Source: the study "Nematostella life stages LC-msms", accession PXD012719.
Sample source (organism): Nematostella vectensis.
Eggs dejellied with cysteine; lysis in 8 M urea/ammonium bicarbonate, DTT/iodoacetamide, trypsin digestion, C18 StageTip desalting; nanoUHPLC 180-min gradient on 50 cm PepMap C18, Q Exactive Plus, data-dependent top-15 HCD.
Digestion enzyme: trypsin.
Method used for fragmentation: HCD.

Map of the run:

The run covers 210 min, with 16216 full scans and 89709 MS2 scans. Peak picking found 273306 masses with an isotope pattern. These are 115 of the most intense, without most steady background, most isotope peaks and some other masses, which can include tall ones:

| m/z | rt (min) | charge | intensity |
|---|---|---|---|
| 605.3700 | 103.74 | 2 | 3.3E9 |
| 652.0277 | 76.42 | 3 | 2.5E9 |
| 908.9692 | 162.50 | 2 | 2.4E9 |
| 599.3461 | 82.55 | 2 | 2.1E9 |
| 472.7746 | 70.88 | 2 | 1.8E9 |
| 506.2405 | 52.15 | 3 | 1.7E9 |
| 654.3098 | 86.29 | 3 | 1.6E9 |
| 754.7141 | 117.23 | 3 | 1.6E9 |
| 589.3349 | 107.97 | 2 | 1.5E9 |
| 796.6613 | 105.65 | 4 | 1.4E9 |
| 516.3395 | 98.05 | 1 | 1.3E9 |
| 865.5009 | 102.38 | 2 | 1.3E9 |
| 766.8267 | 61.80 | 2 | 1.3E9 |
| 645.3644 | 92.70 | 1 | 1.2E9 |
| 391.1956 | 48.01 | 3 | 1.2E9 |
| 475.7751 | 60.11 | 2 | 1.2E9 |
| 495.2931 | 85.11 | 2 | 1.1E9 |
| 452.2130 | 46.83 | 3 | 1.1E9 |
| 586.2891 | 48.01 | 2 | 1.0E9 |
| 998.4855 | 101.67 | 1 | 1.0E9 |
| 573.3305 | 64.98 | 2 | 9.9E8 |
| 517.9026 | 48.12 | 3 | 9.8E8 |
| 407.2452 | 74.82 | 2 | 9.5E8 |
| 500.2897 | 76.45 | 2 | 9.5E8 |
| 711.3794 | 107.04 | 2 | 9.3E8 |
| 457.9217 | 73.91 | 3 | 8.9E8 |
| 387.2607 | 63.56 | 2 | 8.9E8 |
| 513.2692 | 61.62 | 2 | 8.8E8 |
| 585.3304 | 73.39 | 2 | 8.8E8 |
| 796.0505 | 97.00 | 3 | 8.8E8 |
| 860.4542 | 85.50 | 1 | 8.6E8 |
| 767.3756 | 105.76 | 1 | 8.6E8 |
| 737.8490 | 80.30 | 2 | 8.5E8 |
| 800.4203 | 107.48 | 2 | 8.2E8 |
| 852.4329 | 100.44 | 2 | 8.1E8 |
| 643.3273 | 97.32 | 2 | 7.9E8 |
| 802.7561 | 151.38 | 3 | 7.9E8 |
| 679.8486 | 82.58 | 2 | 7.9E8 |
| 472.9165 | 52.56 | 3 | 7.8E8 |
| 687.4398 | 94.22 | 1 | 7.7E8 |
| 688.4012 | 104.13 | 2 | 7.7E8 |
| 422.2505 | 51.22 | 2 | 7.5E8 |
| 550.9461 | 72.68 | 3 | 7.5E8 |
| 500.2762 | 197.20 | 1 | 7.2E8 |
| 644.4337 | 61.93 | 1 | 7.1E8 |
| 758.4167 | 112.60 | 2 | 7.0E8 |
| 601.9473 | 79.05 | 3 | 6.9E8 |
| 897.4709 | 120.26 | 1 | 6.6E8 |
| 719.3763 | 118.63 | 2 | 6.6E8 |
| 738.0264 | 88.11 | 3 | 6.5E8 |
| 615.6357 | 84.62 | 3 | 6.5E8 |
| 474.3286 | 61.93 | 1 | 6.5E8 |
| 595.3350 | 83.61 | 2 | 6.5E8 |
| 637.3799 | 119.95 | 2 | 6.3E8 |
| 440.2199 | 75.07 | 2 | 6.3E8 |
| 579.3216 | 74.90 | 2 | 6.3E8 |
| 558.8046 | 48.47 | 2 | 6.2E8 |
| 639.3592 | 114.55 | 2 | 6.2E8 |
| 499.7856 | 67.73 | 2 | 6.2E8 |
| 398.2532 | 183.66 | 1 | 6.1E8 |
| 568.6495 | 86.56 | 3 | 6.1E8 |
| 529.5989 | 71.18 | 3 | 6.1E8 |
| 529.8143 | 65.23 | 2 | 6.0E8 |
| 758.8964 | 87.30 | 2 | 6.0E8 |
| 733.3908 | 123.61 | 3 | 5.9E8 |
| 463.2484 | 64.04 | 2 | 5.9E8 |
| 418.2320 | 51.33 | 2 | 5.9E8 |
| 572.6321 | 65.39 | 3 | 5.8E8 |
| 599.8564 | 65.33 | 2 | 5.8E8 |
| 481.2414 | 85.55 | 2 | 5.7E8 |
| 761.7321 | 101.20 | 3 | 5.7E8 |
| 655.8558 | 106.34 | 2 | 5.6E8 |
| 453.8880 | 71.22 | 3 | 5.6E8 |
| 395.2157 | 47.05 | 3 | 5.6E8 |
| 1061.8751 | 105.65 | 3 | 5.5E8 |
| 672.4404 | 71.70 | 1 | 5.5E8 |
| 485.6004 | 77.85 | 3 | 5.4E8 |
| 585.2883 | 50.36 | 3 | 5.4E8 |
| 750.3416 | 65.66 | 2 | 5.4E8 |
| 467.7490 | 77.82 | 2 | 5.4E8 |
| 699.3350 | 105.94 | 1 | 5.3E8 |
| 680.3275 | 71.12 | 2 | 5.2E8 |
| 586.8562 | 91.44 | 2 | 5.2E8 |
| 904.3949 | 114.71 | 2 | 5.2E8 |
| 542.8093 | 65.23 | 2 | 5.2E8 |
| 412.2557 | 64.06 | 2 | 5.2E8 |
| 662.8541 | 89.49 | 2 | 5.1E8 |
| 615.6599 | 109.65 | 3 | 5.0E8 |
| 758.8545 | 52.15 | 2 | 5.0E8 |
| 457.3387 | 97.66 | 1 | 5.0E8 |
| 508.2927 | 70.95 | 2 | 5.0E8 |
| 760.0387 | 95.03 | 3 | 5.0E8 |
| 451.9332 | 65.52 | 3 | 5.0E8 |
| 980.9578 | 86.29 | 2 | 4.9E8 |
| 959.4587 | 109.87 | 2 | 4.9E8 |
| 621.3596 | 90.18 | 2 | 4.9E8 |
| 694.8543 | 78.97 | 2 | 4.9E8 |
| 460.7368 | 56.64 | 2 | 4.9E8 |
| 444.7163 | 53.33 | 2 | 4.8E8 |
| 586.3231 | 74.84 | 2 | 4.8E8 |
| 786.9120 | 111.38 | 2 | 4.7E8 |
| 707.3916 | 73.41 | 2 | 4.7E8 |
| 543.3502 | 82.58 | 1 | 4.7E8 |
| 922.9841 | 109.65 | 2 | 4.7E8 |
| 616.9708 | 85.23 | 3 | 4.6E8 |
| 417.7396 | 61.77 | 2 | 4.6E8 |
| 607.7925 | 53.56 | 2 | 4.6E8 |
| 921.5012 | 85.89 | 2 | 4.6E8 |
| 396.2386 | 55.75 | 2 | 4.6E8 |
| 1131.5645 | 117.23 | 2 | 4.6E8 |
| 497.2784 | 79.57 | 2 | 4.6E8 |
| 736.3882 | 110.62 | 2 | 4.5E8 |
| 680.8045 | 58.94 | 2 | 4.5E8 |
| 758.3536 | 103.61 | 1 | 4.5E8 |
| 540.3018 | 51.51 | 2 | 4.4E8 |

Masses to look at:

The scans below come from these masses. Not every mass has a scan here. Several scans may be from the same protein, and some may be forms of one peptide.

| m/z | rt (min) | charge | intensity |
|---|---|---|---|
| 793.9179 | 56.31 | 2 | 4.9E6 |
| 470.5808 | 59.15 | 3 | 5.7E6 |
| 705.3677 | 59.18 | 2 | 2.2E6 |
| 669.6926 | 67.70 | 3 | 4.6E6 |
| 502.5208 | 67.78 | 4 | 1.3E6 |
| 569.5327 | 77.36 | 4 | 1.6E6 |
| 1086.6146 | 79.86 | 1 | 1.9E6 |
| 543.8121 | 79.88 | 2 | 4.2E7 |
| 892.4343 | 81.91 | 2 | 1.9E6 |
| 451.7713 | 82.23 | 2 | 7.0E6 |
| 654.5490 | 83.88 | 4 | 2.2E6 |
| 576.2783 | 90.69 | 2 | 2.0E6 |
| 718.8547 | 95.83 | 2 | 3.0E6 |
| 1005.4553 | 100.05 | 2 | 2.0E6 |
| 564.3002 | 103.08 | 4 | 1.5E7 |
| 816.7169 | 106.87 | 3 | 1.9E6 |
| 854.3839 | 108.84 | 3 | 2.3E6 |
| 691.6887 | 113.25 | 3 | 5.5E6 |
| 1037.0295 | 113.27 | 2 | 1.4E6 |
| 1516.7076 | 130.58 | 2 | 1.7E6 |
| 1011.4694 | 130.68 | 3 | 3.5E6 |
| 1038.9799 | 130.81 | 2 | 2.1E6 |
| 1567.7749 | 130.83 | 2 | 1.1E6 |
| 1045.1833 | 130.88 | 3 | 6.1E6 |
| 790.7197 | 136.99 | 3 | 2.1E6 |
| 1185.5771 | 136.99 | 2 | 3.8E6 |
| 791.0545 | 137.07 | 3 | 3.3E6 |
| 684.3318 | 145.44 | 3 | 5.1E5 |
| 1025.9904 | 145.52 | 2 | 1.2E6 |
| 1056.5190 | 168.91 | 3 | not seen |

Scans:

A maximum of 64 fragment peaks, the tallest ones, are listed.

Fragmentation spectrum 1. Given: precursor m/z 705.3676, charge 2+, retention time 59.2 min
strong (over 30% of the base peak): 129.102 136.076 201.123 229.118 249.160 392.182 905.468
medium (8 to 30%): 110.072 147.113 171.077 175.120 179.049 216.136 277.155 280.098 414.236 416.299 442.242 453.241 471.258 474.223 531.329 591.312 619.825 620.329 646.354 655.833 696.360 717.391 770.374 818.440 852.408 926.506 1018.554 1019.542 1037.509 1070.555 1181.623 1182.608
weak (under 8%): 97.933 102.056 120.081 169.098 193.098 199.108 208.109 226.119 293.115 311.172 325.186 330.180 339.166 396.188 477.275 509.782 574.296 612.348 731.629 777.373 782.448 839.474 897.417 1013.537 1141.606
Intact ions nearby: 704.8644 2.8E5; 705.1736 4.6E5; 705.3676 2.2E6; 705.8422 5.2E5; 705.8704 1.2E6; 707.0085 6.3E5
Interpretation: VEYLSTADDRLK
Confidence in the match: 99%
From: Dynein heavy chain, cytoplasmic (NEMVEDRAFT_v1g241316, A7RXA1)
Explained peaks: 229.118: b2 | 136.076: imm Y | 905.468: y8 | 392.182: b3 | 201.123: a2 | 129.102: y1-H2O | 249.160: YL-CO internal | 818.440: y7 | 1181.623: y10 | 1018.554: y9 | 531.329: y4 | 591.312: y10^2 | 717.391: y6 | 416.299: y3 | 655.833: y11^2 | 147.113: y1 | 453.241: y8^2 | 277.155: YL internal | 696.360: parent-H2O^2 | 646.354: y5 | 293.115: EY internal | 509.782: y9^2 | 102.056: imm E | 574.296: b5-H2O

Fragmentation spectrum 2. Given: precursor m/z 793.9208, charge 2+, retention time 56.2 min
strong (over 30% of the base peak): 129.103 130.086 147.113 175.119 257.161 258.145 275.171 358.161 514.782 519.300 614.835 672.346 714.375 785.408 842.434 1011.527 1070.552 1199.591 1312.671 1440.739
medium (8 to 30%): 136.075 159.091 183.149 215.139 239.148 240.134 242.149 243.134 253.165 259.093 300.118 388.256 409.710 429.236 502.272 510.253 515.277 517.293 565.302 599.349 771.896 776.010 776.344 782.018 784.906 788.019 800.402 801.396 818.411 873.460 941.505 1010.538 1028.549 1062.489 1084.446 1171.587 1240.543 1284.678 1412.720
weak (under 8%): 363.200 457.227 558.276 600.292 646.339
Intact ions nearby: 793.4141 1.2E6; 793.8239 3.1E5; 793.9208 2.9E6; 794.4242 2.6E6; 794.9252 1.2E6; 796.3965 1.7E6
Interpretation: IRETVDQVEELQK
Confidence in the match: 99%
From: Dynein heavy chain, cytoplasmic (NEMVEDRAFT_v1g241316, A7RXA1)
Explained peaks: 1199.591: b10 | 129.103: y1-H2O | 714.375: b6 | 358.161: VEE internal | 147.113: y1 | 1312.671: b11 | 258.145: y2-NH3 | 1070.552: b9 | 785.408: parent-NH3^2 | 842.434: b7 | 257.161: y2-H2O | 275.171: y2 | 130.086: y1-NH3 | 1440.739: b12 | 941.505: b8 | 243.134: EL internal | 388.256: y3 | 784.906: parent-H2O^2 | 242.149: LQ internal | 215.139: EL-CO internal | 1284.678: a11 | 253.165: b2-NH3 | 1171.587: y10-NH3 | 517.293: y4 | 873.460: y7 | 259.093: EE internal | 599.349: b5 | 600.292: b10^2 | 646.339: y5

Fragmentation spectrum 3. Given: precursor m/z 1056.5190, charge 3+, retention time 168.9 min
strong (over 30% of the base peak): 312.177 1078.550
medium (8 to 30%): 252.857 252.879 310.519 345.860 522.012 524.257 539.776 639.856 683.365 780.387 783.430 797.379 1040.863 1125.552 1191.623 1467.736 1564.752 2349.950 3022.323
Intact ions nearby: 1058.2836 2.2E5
Interpretation: SFPLTEELWLSWIEDELPLAC(+57.02)IPDHR isolated at M+1
Confidence in the match: 90%
From: RRM domain-containing protein (NEMVEDRAFT_v1g189386, A7SFY3)
Explained peaks: 1078.550: y9 | 312.177: y2 | 1564.752: y13 | 524.257: y4 | 1191.623: y10 | 797.379: y6 | 1125.552: y18^2 | 539.776: y9^2

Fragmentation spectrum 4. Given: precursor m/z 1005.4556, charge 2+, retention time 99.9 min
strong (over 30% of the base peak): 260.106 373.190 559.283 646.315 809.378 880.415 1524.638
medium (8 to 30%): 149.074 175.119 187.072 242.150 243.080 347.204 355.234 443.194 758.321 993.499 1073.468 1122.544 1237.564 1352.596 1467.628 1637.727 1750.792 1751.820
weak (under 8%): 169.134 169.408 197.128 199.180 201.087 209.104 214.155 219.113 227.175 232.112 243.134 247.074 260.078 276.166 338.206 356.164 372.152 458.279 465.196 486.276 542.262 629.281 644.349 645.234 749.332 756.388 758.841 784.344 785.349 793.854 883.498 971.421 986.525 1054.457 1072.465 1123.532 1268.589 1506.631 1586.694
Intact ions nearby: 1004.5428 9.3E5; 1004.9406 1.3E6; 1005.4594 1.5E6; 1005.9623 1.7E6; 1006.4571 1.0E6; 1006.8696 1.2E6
Interpretation: MQLLGDDDELAYSPDATR
Confidence in the match: 99%
From: Dynein heavy chain, cytoplasmic (NEMVEDRAFT_v1g241316, A7RXA1)
Explained peaks: 260.106: b2 | 373.190: b3 | 1524.638: y14 | 646.315: y6 | 880.415: y8 | 559.283: y5 | 809.378: y7 | 347.204: y3 | 1637.727: y15 | 993.499: y9 | 1352.596: y12 | 1237.564: y11 | 355.234: QLL internal | 1467.628: y13 | 243.080: b2-NH3 | 1122.544: y10 | 175.119: y1 | 242.150: QL internal | 187.072: DA internal | 227.175: LL internal | 214.155: QL-CO internal | 199.180: LL-CO internal | 243.134: EL internal | 486.276: b4 | 356.164: b3-NH3 | 1506.631: y14-H2O | 276.166: y2 | 458.279: a4 | 232.112: a2

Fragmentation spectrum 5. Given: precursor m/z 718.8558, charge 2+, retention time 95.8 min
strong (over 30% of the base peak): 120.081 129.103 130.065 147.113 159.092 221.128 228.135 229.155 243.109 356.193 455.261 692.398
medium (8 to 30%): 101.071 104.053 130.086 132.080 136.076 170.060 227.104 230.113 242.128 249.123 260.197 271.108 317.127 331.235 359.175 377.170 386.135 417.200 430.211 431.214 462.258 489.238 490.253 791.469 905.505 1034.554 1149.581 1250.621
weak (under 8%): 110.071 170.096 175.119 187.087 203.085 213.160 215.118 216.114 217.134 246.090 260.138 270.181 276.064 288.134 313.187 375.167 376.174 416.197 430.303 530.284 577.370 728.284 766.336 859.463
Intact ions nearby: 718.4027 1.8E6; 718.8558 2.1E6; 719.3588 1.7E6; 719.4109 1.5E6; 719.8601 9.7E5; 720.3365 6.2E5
Interpretation: WTDENVDFVALK
Confidence in the match: 99%
From: Dynein heavy chain, cytoplasmic (NEMVEDRAFT_v1g241316, A7RXA1)
Explained peaks: 159.092: imm W | 129.103: y1-H2O | 147.113: y1 | 120.081: imm F | 692.398: y6 | 331.235: y3 | 1149.581: y10 | 1250.621: y11 | 130.086: y1-NH3 | 260.197: y2 | 791.469: y7 | 905.505: y8 | 1034.554: y9 | 728.284: b6-NH3 | 288.134: b2 | 260.138: a2 | 430.303: y4 | 577.370: y5 | 375.167: a3

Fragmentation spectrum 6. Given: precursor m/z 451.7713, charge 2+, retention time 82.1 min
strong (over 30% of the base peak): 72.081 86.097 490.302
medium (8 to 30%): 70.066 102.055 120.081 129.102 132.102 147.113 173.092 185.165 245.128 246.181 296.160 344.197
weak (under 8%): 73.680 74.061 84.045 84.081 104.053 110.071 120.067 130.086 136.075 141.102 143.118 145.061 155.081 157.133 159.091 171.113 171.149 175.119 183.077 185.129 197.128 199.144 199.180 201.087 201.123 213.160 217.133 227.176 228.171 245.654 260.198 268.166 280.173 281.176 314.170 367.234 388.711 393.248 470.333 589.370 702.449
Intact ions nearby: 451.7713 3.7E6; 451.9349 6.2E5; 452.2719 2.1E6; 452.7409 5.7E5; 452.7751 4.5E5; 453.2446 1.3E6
Interpretation: EALVPFVK
Confidence in the match: 99%
From: Anoctamin (NEMVEDRAFT_v1g244207, A7SBX8)
Explained peaks: 86.097: imm L/I | 72.081: imm V | 490.302: y4 | 245.128: PF internal | 246.181: y2 | 344.197: VPF internal | 129.102: y1-H2O | 120.081: imm F | 147.113: y1 | 173.092: a2 | 102.055: a1 | 185.165: LV-CO internal | 296.160: b3-H2O | 70.066: imm P | 201.087: b2 | 84.081: imm K-NH3 | 84.045: imm E-H2O | 217.133: PF-CO internal | 183.077: b2-H2O | 589.370: y5 | 130.086: y1-NH3 | 393.248: y3 | 185.129: AL internal | 702.449: y6 | 157.133: AL-CO internal | 197.128: VP internal | 213.160: LV internal | 245.654: y4^2 | 228.171: y2-H2O | 314.170: b3

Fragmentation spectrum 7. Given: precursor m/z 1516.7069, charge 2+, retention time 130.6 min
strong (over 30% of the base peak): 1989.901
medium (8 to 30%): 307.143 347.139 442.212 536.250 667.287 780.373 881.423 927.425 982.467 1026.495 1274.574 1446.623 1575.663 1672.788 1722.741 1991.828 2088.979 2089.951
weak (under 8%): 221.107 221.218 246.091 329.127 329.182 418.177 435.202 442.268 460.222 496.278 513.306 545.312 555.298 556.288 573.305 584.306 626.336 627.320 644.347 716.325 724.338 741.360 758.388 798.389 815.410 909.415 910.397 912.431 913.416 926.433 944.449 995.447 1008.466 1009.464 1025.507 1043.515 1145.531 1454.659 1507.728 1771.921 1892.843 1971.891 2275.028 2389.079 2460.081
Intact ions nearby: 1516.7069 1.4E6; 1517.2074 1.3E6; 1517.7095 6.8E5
Interpretation: MNTLLANGEVPGLFEGDEYTTLMTQC(+57.02)K
Confidence in the match: 99%
From: Dynein heavy chain, cytoplasmic (NEMVEDRAFT_v1g241316, A7RXA1)
Explained peaks: 1989.901: y17 | 1026.495: b10-NH3 | 536.250: y4 | 667.287: y5 | 1446.623: y12 | 1722.741: y14 | 881.423: y7 | 927.425: b9-NH3 | 1575.663: y13 | 1274.574: y10 | 2088.979: y18 | 982.467: y8 | 442.212: b4-H2O | 347.139: b3 | 307.143: y2 | 780.373: y6 | 1025.507: b10-H2O | 741.360: b7-NH3 | 995.447: y17^2 | 460.222: b4 | 944.449: b9 | 1145.531: y9 | 1971.891: y17-H2O | 1043.515: b10 | 926.433: b9-H2O | 2275.028: y20 | 2460.081: y22 | 555.298: b5-H2O | 627.320: b6-NH3 | 329.127: b3-H2O | 573.305: b5 | 2389.079: y21 | 1892.843: y16 | 644.347: b6 | 442.268: NTLL internal | 909.415: y15-H2O^2 | 626.336: b6-H2O | 815.410: b8 | 545.312: a5 | 246.091: b2 | 798.389: b8-NH3 | 418.177: y3-NH3 | 329.182: NTL internal | 435.202: y3 | 758.388: b7

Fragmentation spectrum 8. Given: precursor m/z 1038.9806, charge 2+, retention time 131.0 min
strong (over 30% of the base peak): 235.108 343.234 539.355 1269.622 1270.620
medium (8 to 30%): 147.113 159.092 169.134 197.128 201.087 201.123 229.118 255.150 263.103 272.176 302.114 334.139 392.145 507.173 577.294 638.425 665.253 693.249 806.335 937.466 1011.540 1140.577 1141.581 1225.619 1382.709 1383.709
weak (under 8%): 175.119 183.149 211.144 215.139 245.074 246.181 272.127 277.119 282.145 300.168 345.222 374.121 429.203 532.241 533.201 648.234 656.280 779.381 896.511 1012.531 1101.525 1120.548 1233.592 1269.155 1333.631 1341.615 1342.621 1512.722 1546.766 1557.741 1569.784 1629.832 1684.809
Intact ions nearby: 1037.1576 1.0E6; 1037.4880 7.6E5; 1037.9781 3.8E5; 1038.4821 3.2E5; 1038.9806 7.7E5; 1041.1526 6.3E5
Interpretation: DFEDWLEEDEEVPVPVK isolated at M+2
Confidence in the match: 99%
From: RRM domain-containing protein (NEMVEDRAFT_v1g189386, A7SFY3)
Explained peaks: 343.234: y3 | 539.355: y5 | 235.108: a2 | 1270.620: y11 isotope | 1269.622: y11 | 263.103: b2 | 1383.709: y12 isotope | 159.092: imm W | 507.173: b4 | 272.176: WL-CO internal | 1382.709: y12 | 147.113: y1 | 693.249: b5 | 1141.581: y10 isotope | 197.128: VP internal | 1140.577: y10 | 392.145: b3 | 169.134: VP-CO internal | 1011.540: y9 | 201.123: EV-CO internal | 638.425: y6 | 665.253: a5 | 302.114: DW internal | 806.335: b6 | 229.118: EV internal | 300.168: WL internal | 277.119: FE internal | 896.511: y8 | 246.181: y2 | 245.074: ED internal | 374.121: EED internal

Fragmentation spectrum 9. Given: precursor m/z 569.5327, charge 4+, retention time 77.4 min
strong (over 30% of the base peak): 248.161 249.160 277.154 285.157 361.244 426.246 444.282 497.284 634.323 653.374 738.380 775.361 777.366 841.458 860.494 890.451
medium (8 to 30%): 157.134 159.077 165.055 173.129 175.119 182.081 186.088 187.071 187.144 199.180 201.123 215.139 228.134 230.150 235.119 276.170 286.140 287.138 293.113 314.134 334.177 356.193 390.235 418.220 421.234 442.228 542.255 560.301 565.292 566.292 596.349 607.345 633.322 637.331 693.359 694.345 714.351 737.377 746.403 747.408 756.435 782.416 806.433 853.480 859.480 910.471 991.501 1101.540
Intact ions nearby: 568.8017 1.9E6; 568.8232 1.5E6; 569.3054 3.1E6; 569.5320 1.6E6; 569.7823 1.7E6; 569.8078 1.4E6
Interpretation: GEFKPSEITGQMEPHYPSIK
Confidence in the match: 90%
From: Anoctamin (NEMVEDRAFT_v1g244207, A7SBX8)
Explained peaks: 841.458: y7 | 444.282: y4 | 775.361: b7 | 159.077: a2 | 187.071: b2 | 421.234: y7^2 | 607.345: y5 | 1101.540: y9

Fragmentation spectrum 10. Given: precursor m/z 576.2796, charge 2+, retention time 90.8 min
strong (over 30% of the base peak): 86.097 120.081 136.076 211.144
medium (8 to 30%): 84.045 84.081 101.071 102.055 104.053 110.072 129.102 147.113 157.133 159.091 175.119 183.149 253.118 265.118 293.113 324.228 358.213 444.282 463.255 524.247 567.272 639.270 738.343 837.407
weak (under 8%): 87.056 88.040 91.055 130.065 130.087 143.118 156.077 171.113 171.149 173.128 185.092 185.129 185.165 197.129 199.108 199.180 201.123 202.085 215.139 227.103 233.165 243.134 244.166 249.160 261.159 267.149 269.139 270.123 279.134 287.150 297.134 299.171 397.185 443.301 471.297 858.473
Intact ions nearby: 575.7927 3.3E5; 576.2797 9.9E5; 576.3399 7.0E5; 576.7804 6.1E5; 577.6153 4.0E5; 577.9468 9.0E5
Interpretation: QWVVDFSDR
Confidence in the match: 85%
Competing matches: something unlisted, probability 15%
From: Dynein heavy chain, cytoplasmic (NEMVEDRAFT_v1g241316, A7RXA1)
Explained peaks: 120.081: imm F | 159.091: imm W | 175.119: y1 | 738.343: y6 | 639.270: y5 | 84.045: imm Q-NH3 | 101.071: a1 | 837.407: y7 | 567.272: parent-H2O^2 | 524.247: y4 | 297.134: b2-H2O | 397.185: b3-NH3 | 287.150: a2 | 88.040: imm D

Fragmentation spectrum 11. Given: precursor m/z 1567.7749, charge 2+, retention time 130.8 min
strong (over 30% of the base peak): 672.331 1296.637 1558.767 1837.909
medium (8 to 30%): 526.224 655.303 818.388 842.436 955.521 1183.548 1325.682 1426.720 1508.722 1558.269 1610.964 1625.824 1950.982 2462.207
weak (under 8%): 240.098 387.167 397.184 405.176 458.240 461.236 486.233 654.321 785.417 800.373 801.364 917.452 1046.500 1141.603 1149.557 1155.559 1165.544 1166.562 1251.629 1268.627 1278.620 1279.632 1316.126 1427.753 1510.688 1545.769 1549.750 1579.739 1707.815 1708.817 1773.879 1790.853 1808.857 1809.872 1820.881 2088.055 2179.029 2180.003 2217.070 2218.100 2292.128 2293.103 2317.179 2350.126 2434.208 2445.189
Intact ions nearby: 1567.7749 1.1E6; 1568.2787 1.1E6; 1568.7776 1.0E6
Interpretation: EQFVQWVEHLPDAQTPSWLGLPNNAEK isolated at M+1
Confidence in the match: 99%
From: Dynein heavy chain, cytoplasmic (NEMVEDRAFT_v1g241316, A7RXA1)
Explained peaks: 672.331: y6 | 1296.637: b10 | 1837.909: y17 | 1558.767: parent-NH3^2 | 842.436: y8 | 1183.548: b9 | 1325.682: y12 | 1625.824: y15 | 2462.207: b21 | 955.521: y9 | 655.303: y6-NH3 | 1508.722: b12 | 1558.269: parent-H2O^2 | 1950.982: y18 | 526.224: PNNAE internal | 818.388: b6 | 1426.720: y13 | 1809.872: b15 isotope | 397.184: PNNA internal | 785.417: y7 | 1279.632: b10-H2O isotope | 1141.603: y10 | 1166.562: b20-NH3^2 | 1278.620: b10-H2O | 1808.857: b15 | 2292.128: b19 | 1046.500: b8 | 486.233: b4-H2O | 1165.544: b9-H2O | 1708.817: b14 isotope | 917.452: b7 | 2088.055: y19 | 2445.189: b21-NH3 | 1790.853: b15-H2O | 1820.881: y17-NH3 | 461.236: y4 | 1155.559: a9 | 387.167: b3-H2O | 405.176: b3 | 1707.815: b14 | 2217.070: y20 | 2179.029: b18 | 2434.208: a21 | 801.364: b6-NH3 | 800.373: b6-H2O | 1251.629: y22^2 | 1579.739: b13 | 654.321: y6-H2O | 240.098: b2-H2O

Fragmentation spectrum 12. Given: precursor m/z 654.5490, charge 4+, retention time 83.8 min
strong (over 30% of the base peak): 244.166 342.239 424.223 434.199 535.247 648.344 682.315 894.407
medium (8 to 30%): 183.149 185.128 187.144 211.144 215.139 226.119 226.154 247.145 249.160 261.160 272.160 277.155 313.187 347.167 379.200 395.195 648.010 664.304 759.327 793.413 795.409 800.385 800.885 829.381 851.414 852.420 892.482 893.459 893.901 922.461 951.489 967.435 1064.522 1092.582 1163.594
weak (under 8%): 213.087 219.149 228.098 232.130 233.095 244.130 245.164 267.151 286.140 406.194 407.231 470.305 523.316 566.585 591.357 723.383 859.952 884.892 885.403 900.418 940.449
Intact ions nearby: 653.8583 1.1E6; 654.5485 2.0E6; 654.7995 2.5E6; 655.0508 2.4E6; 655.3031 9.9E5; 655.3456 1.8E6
Interpretation: MEDKELFEKHDDPTAFFTSGDR
Confidence in the match: 90%
From: Anoctamin (NEMVEDRAFT_v1g244207, A7SBX8)
Explained peaks: 535.247: y5 | 682.315: y6 | 434.199: y4 | 894.407: b15^2 isotope | 893.901: b15^2 | 967.435: b16^2 | 829.381: y7 | 347.167: y3 | 759.327: b12^2 | 664.304: y6-H2O | 900.418: y8 | 233.095: a2 | 406.194: y7-H2O^2 | 884.892: b15-H2O^2

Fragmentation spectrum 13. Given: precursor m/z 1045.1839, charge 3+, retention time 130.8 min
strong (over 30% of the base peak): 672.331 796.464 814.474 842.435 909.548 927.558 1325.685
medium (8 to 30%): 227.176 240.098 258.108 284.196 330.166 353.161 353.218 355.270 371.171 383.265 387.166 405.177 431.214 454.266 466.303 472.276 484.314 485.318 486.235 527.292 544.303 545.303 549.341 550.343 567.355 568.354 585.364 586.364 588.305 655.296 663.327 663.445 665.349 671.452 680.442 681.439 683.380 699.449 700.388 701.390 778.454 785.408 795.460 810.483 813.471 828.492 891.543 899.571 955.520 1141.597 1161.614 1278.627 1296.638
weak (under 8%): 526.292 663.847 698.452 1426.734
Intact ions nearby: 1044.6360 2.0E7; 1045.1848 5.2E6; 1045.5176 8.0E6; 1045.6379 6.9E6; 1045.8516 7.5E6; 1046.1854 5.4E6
Interpretation: EQFVQWVEHLPDAQTPSWLGLPNNAEK
Confidence in the match: 90%
From: Dynein heavy chain, cytoplasmic (NEMVEDRAFT_v1g241316, A7RXA1)
Explained peaks: 672.331: y6 | 842.435: y8 | 1325.685: y12 | 955.520: y9 | 387.166: b3-H2O | 258.108: b2 | 1296.638: b10 | 240.098: b2-H2O | 405.177: b3 | 284.196: LGL internal | 486.235: b4-H2O | 1141.597: y10 | 785.408: y7 | 330.166: y3-NH3 | 371.171: PSW internal | 1278.627: b10-H2O | 353.161: PSW-H2O internal | 1426.734: y13

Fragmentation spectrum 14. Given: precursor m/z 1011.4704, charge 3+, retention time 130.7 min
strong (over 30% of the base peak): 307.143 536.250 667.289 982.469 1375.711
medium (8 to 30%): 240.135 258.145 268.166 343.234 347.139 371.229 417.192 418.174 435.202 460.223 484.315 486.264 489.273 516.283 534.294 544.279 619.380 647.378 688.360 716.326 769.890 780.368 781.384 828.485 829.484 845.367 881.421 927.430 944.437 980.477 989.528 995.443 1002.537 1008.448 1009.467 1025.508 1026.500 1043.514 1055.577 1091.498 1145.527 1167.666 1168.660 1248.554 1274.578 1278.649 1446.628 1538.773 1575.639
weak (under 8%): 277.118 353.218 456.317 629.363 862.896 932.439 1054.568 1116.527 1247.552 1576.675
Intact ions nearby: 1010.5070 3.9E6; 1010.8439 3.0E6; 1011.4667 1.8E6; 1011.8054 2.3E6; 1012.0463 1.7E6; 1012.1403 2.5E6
Same neutral mass as scan 7, in a different charge state and at about the same time. The peaks in common include that scan's y5, y6, y7, y8, y9, y10, y12 and y17^2.
Interpretation: MNTLLANGEVPGLFEGDEYTTLMTQC(+57.02)K
Confidence in the match: 99%
From: Dynein heavy chain, cytoplasmic (NEMVEDRAFT_v1g241316, A7RXA1)
Explained peaks: 536.250: y4 | 667.289: y5 | 982.469: y8 | 307.143: y2 | 995.443: y17^2 | 1446.628: y12 | 881.421: y7 | 780.368: y6 | 1026.500: b10-NH3 | 1145.527: y9 | 268.166: PGL internal | 544.279: PGLFE internal | 1043.514: b10 | 347.139: b3 | 418.174: y3-NH3 | 1274.578: y10 | 435.202: y3 | 927.430: b9-NH3 | 944.437: b9 | 417.192: y3-H2O | 1025.508: b10-H2O | 460.223: b4

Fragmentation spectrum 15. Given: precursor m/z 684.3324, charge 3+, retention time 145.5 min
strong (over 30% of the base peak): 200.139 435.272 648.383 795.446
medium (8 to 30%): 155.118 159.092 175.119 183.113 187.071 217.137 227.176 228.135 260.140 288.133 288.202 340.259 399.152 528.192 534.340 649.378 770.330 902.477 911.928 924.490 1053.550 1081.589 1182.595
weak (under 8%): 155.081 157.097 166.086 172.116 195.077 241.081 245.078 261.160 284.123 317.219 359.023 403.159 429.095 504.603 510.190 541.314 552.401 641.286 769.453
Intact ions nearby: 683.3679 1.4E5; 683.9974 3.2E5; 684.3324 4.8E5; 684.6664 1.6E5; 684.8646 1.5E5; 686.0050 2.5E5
Interpretation: NLPGEDELEEEFNVFLR isolated at M+1
Confidence in the match: 99%
From: Dynein heavy chain, cytoplasmic (NEMVEDRAFT_v1g241316, A7RXA1)
Explained peaks: 200.139: a2 | 795.446: y6 | 648.383: y5 | 435.272: y3 | 228.135: b2 | 175.119: y1 | 911.928: y15^2 | 528.192: PGEDE internal | 288.202: y2 | 399.152: PGED internal | 1053.550: y8 | 924.490: y7 | 187.071: GE internal | 534.340: y4 | 261.160: FL internal | 245.078: ED internal | 284.123: PGE internal | 155.081: PG internal

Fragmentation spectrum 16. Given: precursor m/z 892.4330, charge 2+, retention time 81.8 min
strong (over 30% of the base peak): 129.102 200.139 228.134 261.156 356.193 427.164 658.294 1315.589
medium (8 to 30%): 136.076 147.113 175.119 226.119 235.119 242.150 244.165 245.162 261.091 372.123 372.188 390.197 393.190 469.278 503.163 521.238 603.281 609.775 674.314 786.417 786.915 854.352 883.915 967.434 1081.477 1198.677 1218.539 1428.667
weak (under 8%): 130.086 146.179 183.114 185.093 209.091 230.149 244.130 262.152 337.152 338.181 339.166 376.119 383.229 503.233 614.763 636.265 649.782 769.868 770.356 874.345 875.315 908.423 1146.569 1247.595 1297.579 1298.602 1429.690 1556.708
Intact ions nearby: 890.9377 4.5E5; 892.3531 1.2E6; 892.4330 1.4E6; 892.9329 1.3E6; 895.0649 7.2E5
Interpretation: NIQLPHNLTNMDMSR
Confidence in the match: 99%
From: Serine-threonine kinase receptor-associated protein (NEMVEDRAFT_v1g13494, A7SV44)
Explained peaks: 1315.589: y11 | 356.193: b3 | 200.139: a2 | 228.134: b2 | 658.294: y11^2 | 393.190: y3 | 1081.477: y9 | 609.775: y10^2 | 235.119: PH internal | 883.915: parent-NH3^2 | 967.434: y8 | 242.150: IQ internal | 469.278: b4 | 1428.667: y12 | 175.119: y1 | 854.352: y7 | 1218.539: y10 | 339.166: b3-NH3 | 770.356: y13-NH3^2 | 1556.708: y13 | 262.152: y2 | 338.181: b3-H2O | 769.868: y13-H2O^2 | 649.782: y11-NH3^2 | 1297.579: y11-H2O

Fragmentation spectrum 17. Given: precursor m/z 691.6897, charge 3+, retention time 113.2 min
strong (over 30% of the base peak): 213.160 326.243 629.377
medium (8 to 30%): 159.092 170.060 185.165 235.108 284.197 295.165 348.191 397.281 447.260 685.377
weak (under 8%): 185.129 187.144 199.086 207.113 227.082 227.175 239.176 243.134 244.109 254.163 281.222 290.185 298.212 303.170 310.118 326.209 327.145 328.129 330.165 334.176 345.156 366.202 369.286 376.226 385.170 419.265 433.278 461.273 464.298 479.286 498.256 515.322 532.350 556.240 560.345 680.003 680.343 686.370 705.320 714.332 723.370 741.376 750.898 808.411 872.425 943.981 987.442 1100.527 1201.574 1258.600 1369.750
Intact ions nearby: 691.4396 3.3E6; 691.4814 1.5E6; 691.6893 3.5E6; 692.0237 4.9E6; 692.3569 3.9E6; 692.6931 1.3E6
Interpretation: WGTLDMPSEALKDPRPLF
Confidence in the match: 99%
From: Anoctamin (NEMVEDRAFT_v1g244207, A7SBX8)
Explained peaks: 629.377: y5 | 159.092: imm W | 685.377: y12^2 | 345.156: b3 | 244.109: b2 | 1369.750: y12 | 808.411: y14^2 | 750.898: y13^2 | 385.170: PSEA internal | 943.981: y17^2 | 376.226: y3 | 330.165: TLD internal | 714.332: b13-NH3^2 | 498.256: PSEAL internal | 464.298: PRPL internal | 327.145: b3-H2O

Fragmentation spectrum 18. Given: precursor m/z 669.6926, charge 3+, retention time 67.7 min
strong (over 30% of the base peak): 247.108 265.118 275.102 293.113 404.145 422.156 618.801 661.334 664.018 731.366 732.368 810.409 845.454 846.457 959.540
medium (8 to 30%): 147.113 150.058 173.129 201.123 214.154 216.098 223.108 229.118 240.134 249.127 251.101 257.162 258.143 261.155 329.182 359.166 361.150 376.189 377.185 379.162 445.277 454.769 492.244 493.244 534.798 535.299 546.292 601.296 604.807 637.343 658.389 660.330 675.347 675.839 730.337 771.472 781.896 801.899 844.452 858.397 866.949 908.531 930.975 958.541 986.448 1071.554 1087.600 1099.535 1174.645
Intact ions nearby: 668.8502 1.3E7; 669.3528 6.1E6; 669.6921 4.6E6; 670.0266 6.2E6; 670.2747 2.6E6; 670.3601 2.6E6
Interpretation: RSDLEEQQLHLNVGLQK
Confidence in the match: 99%
From: Dynein heavy chain, cytoplasmic (NEMVEDRAFT_v1g241316, A7RXA1)
Explained peaks: 732.368: b12^2 | 810.409: b14^2 | 618.801: b10^2 | 664.018: parent-NH3^3 | 1099.535: b9 | 601.296: b5 | 986.448: b8 | 147.113: y1 | 771.472: y7 | 781.896: b13^2 | 866.949: b15^2 | 908.531: y8 | 258.143: y2-NH3 | 675.347: b11^2 | 730.337: b6 | 454.769: y8^2 | 359.166: b3 | 858.397: b7 | 930.975: b16^2 | 658.389: y6 | 257.162: y2-H2O | 445.277: y4 | 801.899: b14-NH3^2
Looks chimeric with: YSQILANGLDNK/2 at m/z 668.35, with 251.101: b2 | 261.155: y2 | 379.162: b3 | 492.244: b4 | 546.292: y5 | 660.330: y6 | 731.366: y7 | 844.452: y8

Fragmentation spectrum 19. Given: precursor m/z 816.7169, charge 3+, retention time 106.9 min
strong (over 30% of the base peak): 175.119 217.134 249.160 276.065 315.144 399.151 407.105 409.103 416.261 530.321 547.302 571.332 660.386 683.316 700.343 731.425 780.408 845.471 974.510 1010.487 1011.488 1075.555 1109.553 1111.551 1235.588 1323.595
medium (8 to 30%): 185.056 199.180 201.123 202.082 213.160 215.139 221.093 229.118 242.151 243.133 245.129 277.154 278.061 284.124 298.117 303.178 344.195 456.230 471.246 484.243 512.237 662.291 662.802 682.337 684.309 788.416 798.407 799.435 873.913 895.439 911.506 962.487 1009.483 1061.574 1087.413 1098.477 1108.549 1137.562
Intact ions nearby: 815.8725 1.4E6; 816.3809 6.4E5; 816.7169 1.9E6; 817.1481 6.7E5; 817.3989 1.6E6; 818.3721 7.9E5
Interpretation: WQANSLPADDLC(+57.02)TENAIMLQR isolated at M+2
Confidence in the match: 55%
Competing matches: WQAN(+0.98)SLPADDLC(+57.02)TENAIMLQR isolated at M+1, probability 35%
From: Dynein heavy chain, cytoplasmic (NEMVEDRAFT_v1g241316, A7RXA1)
Explained peaks, taking the likeliest candidate: 547.302: y4 | 399.151: PADD internal | 660.386: y5 | 1075.555: y9 | 845.471: y7 | 175.119: y1 | 416.261: y3 | 700.343: b6 | 1235.588: y10 | 683.316: b6-NH3 | 974.510: y8 | 315.144: b2 | 731.425: y6 | 303.178: y2 | 284.124: PAD internal | 298.117: b2-NH3 | 682.337: b6-H2O | 873.913: y15^2 | 512.237: PADDL internal | 1098.477: b10

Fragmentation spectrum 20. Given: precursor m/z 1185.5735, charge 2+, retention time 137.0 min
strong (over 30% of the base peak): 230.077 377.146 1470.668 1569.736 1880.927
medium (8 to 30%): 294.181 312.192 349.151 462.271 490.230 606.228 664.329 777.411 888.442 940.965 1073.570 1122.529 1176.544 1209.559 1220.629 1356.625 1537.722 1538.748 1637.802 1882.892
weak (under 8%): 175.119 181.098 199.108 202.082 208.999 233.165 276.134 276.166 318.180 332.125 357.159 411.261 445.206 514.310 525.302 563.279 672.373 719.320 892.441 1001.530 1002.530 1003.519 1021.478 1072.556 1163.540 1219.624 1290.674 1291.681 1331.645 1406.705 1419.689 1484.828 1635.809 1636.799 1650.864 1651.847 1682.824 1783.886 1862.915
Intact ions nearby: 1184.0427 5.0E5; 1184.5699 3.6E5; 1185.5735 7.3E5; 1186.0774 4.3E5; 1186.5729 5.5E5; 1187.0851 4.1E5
Interpretation: DNFIPTIVNFSTEDISDSVTR
Confidence in the match: 99%
From: Dynein heavy chain, cytoplasmic (NEMVEDRAFT_v1g241316, A7RXA1)
Explained peaks: 377.146: b3 | 230.077: b2 | 1880.927: y17 | 1569.736: y14 | 1470.668: y13 | 1209.559: y11 | 940.965: y17^2 | 462.271: y4 | 349.151: a3 | 1356.625: y12 | 490.230: b4 | 777.411: y7 | 664.329: y6 | 294.181: IPT-H2O internal | 312.192: IPT internal | 1122.529: y10 | 411.261: PTIV internal | 892.441: y8 | 1021.478: y9 | 175.119: y1 | 199.108: PT internal | 276.166: y2 | 181.098: PT-H2O internal | 1862.915: y17-H2O | 525.302: PTIVN internal | 672.373: PTIVNF internal | 202.082: a2 | 1682.824: y15 | 1783.886: y16

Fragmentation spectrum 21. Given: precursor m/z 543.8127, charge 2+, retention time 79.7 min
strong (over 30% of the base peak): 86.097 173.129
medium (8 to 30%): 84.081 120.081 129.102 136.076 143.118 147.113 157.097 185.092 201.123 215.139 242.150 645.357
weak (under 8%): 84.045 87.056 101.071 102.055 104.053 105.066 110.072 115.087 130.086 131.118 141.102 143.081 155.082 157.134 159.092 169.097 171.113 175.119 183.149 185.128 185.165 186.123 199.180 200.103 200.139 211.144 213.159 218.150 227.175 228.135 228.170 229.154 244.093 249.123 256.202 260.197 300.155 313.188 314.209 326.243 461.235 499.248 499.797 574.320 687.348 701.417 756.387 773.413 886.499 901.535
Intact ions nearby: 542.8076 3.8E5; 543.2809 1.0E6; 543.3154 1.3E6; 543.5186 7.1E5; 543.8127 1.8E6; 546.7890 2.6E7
Interpretation: SLLQALNEAK
Confidence in the match: 99%
From: Dynein heavy chain, cytoplasmic (NEMVEDRAFT_v1g241316, A7RXA1)
Explained peaks: 86.097: imm L/I | 173.129: a2 | 201.123: b2 | 129.102: y1-H2O | 84.081: imm K-NH3 | 147.113: y1 | 645.357: y6 | 242.150: LQ internal | 185.128: AL internal | 157.134: AL-CO internal | 199.180: LL-CO internal | 84.045: imm E-H2O | 102.055: imm E | 101.071: imm Q | 130.086: y1-NH3 | 886.499: y8 | 773.413: y7 | 218.150: y2 | 756.387: y7-NH3 | 87.056: imm N | 228.135: LN internal | 313.188: LQA internal | 574.320: y5 | 461.235: y4 | 200.139: y2-H2O | 200.103: QA internal | 227.175: LL internal | 244.093: NE internal | 314.209: b3

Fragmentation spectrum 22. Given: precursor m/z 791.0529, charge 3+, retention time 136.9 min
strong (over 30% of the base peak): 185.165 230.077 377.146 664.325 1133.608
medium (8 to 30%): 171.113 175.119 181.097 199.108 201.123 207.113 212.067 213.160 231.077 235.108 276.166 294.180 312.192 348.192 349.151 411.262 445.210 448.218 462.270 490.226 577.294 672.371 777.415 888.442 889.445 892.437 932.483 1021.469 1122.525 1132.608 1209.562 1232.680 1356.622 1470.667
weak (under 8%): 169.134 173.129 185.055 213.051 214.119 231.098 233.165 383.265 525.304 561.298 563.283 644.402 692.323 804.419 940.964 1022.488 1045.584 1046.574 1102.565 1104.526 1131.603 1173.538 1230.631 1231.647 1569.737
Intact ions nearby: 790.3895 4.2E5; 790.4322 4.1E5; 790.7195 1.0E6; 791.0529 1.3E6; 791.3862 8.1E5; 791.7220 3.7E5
Interpretation: DNFIPTIVNFSTEDISDSVTR isolated at M+1
Confidence in the match: 99%
From: Dynein heavy chain, cytoplasmic (NEMVEDRAFT_v1g241316, A7RXA1)
Explained peaks: 230.077: b2 | 377.146: b3 | 664.325: y6 | 185.165: IV-CO internal | 235.108: FS internal | 1209.562: y11 | 462.270: y4 | 892.437: y8 | 1122.525: y10 | 349.151: a3 | 312.192: IPT internal | 207.113: FS-CO internal | 777.415: y7 | 577.294: y5 | 1470.667: y13 | 294.180: IPT-H2O internal | 181.097: PT-H2O internal | 490.226: b4 | 175.119: y1 | 1021.469: y9 | 199.108: PT internal | 276.166: y2 | 672.371: PTIVNF internal | 1356.622: y12 | 201.123: IS internal | 411.262: PTIV internal | 213.160: IV internal | 212.067: b2-H2O | 448.218: VNFS internal | 171.113: PT-CO internal | 525.304: PTIVN internal | 1569.737: y14 | 1104.526: y10-H2O | 213.051: b2-NH3 | 231.098: TE internal | 173.129: IS-CO internal | 214.119: VN internal | 940.964: y17^2

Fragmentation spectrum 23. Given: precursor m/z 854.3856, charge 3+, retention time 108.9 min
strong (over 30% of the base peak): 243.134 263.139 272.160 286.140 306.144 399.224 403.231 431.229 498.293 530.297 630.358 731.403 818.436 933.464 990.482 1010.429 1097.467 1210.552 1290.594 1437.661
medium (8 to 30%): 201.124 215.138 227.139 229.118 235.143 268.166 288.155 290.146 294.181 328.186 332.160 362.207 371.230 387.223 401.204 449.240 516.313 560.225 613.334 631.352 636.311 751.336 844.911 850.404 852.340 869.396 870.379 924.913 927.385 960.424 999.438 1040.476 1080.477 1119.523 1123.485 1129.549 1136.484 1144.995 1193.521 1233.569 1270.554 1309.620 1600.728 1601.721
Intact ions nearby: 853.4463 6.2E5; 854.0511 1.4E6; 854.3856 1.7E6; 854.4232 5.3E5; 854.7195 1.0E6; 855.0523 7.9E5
Interpretation: SAIEYMQHYFGNEGDSTNLLDR isolated at M+1
Confidence in the match: 99%
From: RRM domain-containing protein (NEMVEDRAFT_v1g189386, A7SFY3)
Explained peaks: 990.482: y9 | 818.436: y7 | 1290.594: y12 | 272.160: b3 | 403.231: y3 | 731.403: y6 | 933.464: y8 | 630.358: y5 | 1437.661: y13 | 1136.484: y19-NH3^2 | 1119.523: y10 | 1144.995: y19^2 | 290.146: y2 | 1080.477: y18^2 | 1123.485: b9 | 1601.721: y14 isotope | 401.204: b4 | 516.313: y4 | 869.396: y15^2 | 1600.728: y14 | 924.913: y16-NH3^2 | 560.225: YMQH internal | 1270.554: b10 | 613.334: y5-NH3 | 1233.569: y11 | 1193.521: b21^2 | 960.424: b8

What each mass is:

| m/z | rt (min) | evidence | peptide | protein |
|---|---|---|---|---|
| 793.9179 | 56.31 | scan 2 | IRETVDQVEELQK | Dynein heavy chain, cytoplasmic (A7RXA1) |
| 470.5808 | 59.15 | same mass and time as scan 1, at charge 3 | VEYLSTADDRLK | Dynein heavy chain, cytoplasmic (A7RXA1) |
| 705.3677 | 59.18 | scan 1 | VEYLSTADDRLK | Dynein heavy chain, cytoplasmic (A7RXA1) |
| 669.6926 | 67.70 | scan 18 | RSDLEEQQLHLNVGLQK | Dynein heavy chain, cytoplasmic (A7RXA1) |
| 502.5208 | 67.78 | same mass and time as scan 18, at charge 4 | RSDLEEQQLHLNVGLQK | Dynein heavy chain, cytoplasmic (A7RXA1) |
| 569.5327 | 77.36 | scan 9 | GEFKPSEITGQMEPHYPSIK | Anoctamin (A7SBX8) |
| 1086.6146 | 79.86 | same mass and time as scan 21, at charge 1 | SLLQALNEAK | Dynein heavy chain, cytoplasmic (A7RXA1) |
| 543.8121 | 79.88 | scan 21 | SLLQALNEAK | Dynein heavy chain, cytoplasmic (A7RXA1) |
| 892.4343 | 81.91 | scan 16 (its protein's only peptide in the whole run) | NIQLPHNLTNMDMSR | Serine-threonine kinase receptor-associated protein (A7SV44) (rests on one peptide) |
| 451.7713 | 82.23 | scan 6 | EALVPFVK | Anoctamin (A7SBX8) |
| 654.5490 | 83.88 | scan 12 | MEDKELFEKHDDPTAFFTSGDR | Anoctamin (A7SBX8) |
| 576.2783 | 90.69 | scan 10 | QWVVDFSDR | Dynein heavy chain, cytoplasmic (A7RXA1) |
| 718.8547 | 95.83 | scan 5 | WTDENVDFVALK | Dynein heavy chain, cytoplasmic (A7RXA1) |
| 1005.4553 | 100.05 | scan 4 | MQLLGDDDELAYSPDATR | Dynein heavy chain, cytoplasmic (A7RXA1) |
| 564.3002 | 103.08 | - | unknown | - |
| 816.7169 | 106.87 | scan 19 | WQANSLPADDLC(+57.02)TENAIMLQR isolated at M+2 (uncertain) | Dynein heavy chain, cytoplasmic (A7RXA1) |
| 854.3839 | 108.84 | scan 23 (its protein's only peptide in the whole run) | SAIEYMQHYFGNEGDSTNLLDR isolated at M+1 | RRM domain-containing protein (A7SFY3) (rests on one peptide) |
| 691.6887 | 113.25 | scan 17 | WGTLDMPSEALKDPRPLF | Anoctamin (A7SBX8) |
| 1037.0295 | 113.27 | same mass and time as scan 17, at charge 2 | WGTLDMPSEALKDPRPLF | Anoctamin (A7SBX8) |
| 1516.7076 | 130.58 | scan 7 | MNTLLANGEVPGLFEGDEYTTLMTQC(+57.02)K | Dynein heavy chain, cytoplasmic (A7RXA1) |
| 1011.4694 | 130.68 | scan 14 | MNTLLANGEVPGLFEGDEYTTLMTQC(+57.02)K | Dynein heavy chain, cytoplasmic (A7RXA1) |
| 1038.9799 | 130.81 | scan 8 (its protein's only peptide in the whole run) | DFEDWLEEDEEVPVPVK isolated at M+2 | RRM domain-containing protein (A7SFY3) (rests on one peptide) |
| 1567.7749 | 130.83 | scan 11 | EQFVQWVEHLPDAQTPSWLGLPNNAEK isolated at M+1 | Dynein heavy chain, cytoplasmic (A7RXA1) |
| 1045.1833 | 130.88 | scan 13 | EQFVQWVEHLPDAQTPSWLGLPNNAEK | Dynein heavy chain, cytoplasmic (A7RXA1) |
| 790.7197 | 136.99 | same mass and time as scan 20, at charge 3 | DNFIPTIVNFSTEDISDSVTR | Dynein heavy chain, cytoplasmic (A7RXA1) |
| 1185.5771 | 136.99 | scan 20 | DNFIPTIVNFSTEDISDSVTR | Dynein heavy chain, cytoplasmic (A7RXA1) |
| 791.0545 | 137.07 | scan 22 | DNFIPTIVNFSTEDISDSVTR isolated at M+1 | Dynein heavy chain, cytoplasmic (A7RXA1) |
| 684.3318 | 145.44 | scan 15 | NLPGEDELEEEFNVFLR isolated at M+1 | Dynein heavy chain, cytoplasmic (A7RXA1) |
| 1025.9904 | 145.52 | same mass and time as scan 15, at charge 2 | NLPGEDELEEEFNVFLR isolated at M+1 | Dynein heavy chain, cytoplasmic (A7RXA1) |
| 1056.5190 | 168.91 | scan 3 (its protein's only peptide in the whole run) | SFPLTEELWLSWIEDELPLAC(+57.02)IPDHR isolated at M+1 | RRM domain-containing protein (A7SFY3) (rests on one peptide) |

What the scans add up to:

- Scans 1, 2, 4, 5, 7, 10, 11, 13, 14, 15, 18, 19, 20, 21 and 22: 12 peptides of Dynein heavy chain, cytoplasmic (NEMVEDRAFT_v1g241316, A7RXA1). These scans cover residues 2845-2856, 3008-3034, 3191-3220, 3345-3365, 3550-3582, 3748-3757, 3894-3910, 4305-4331, 4348-4365 and 4478-4486 of its 4655 residues.
- Scans 3, 8 and 23: 3 peptides of RRM domain-containing protein (NEMVEDRAFT_v1g189386, A7SFY3). These scans cover residues 56-81, 181-197 and 366-387 of its 817 residues.
- Scans 6, 9, 12 and 17: 4 peptides of Anoctamin (NEMVEDRAFT_v1g244207, A7SBX8). These scans cover residues 128-149, 297-314, 316-335 and 469-476 of its 697 residues.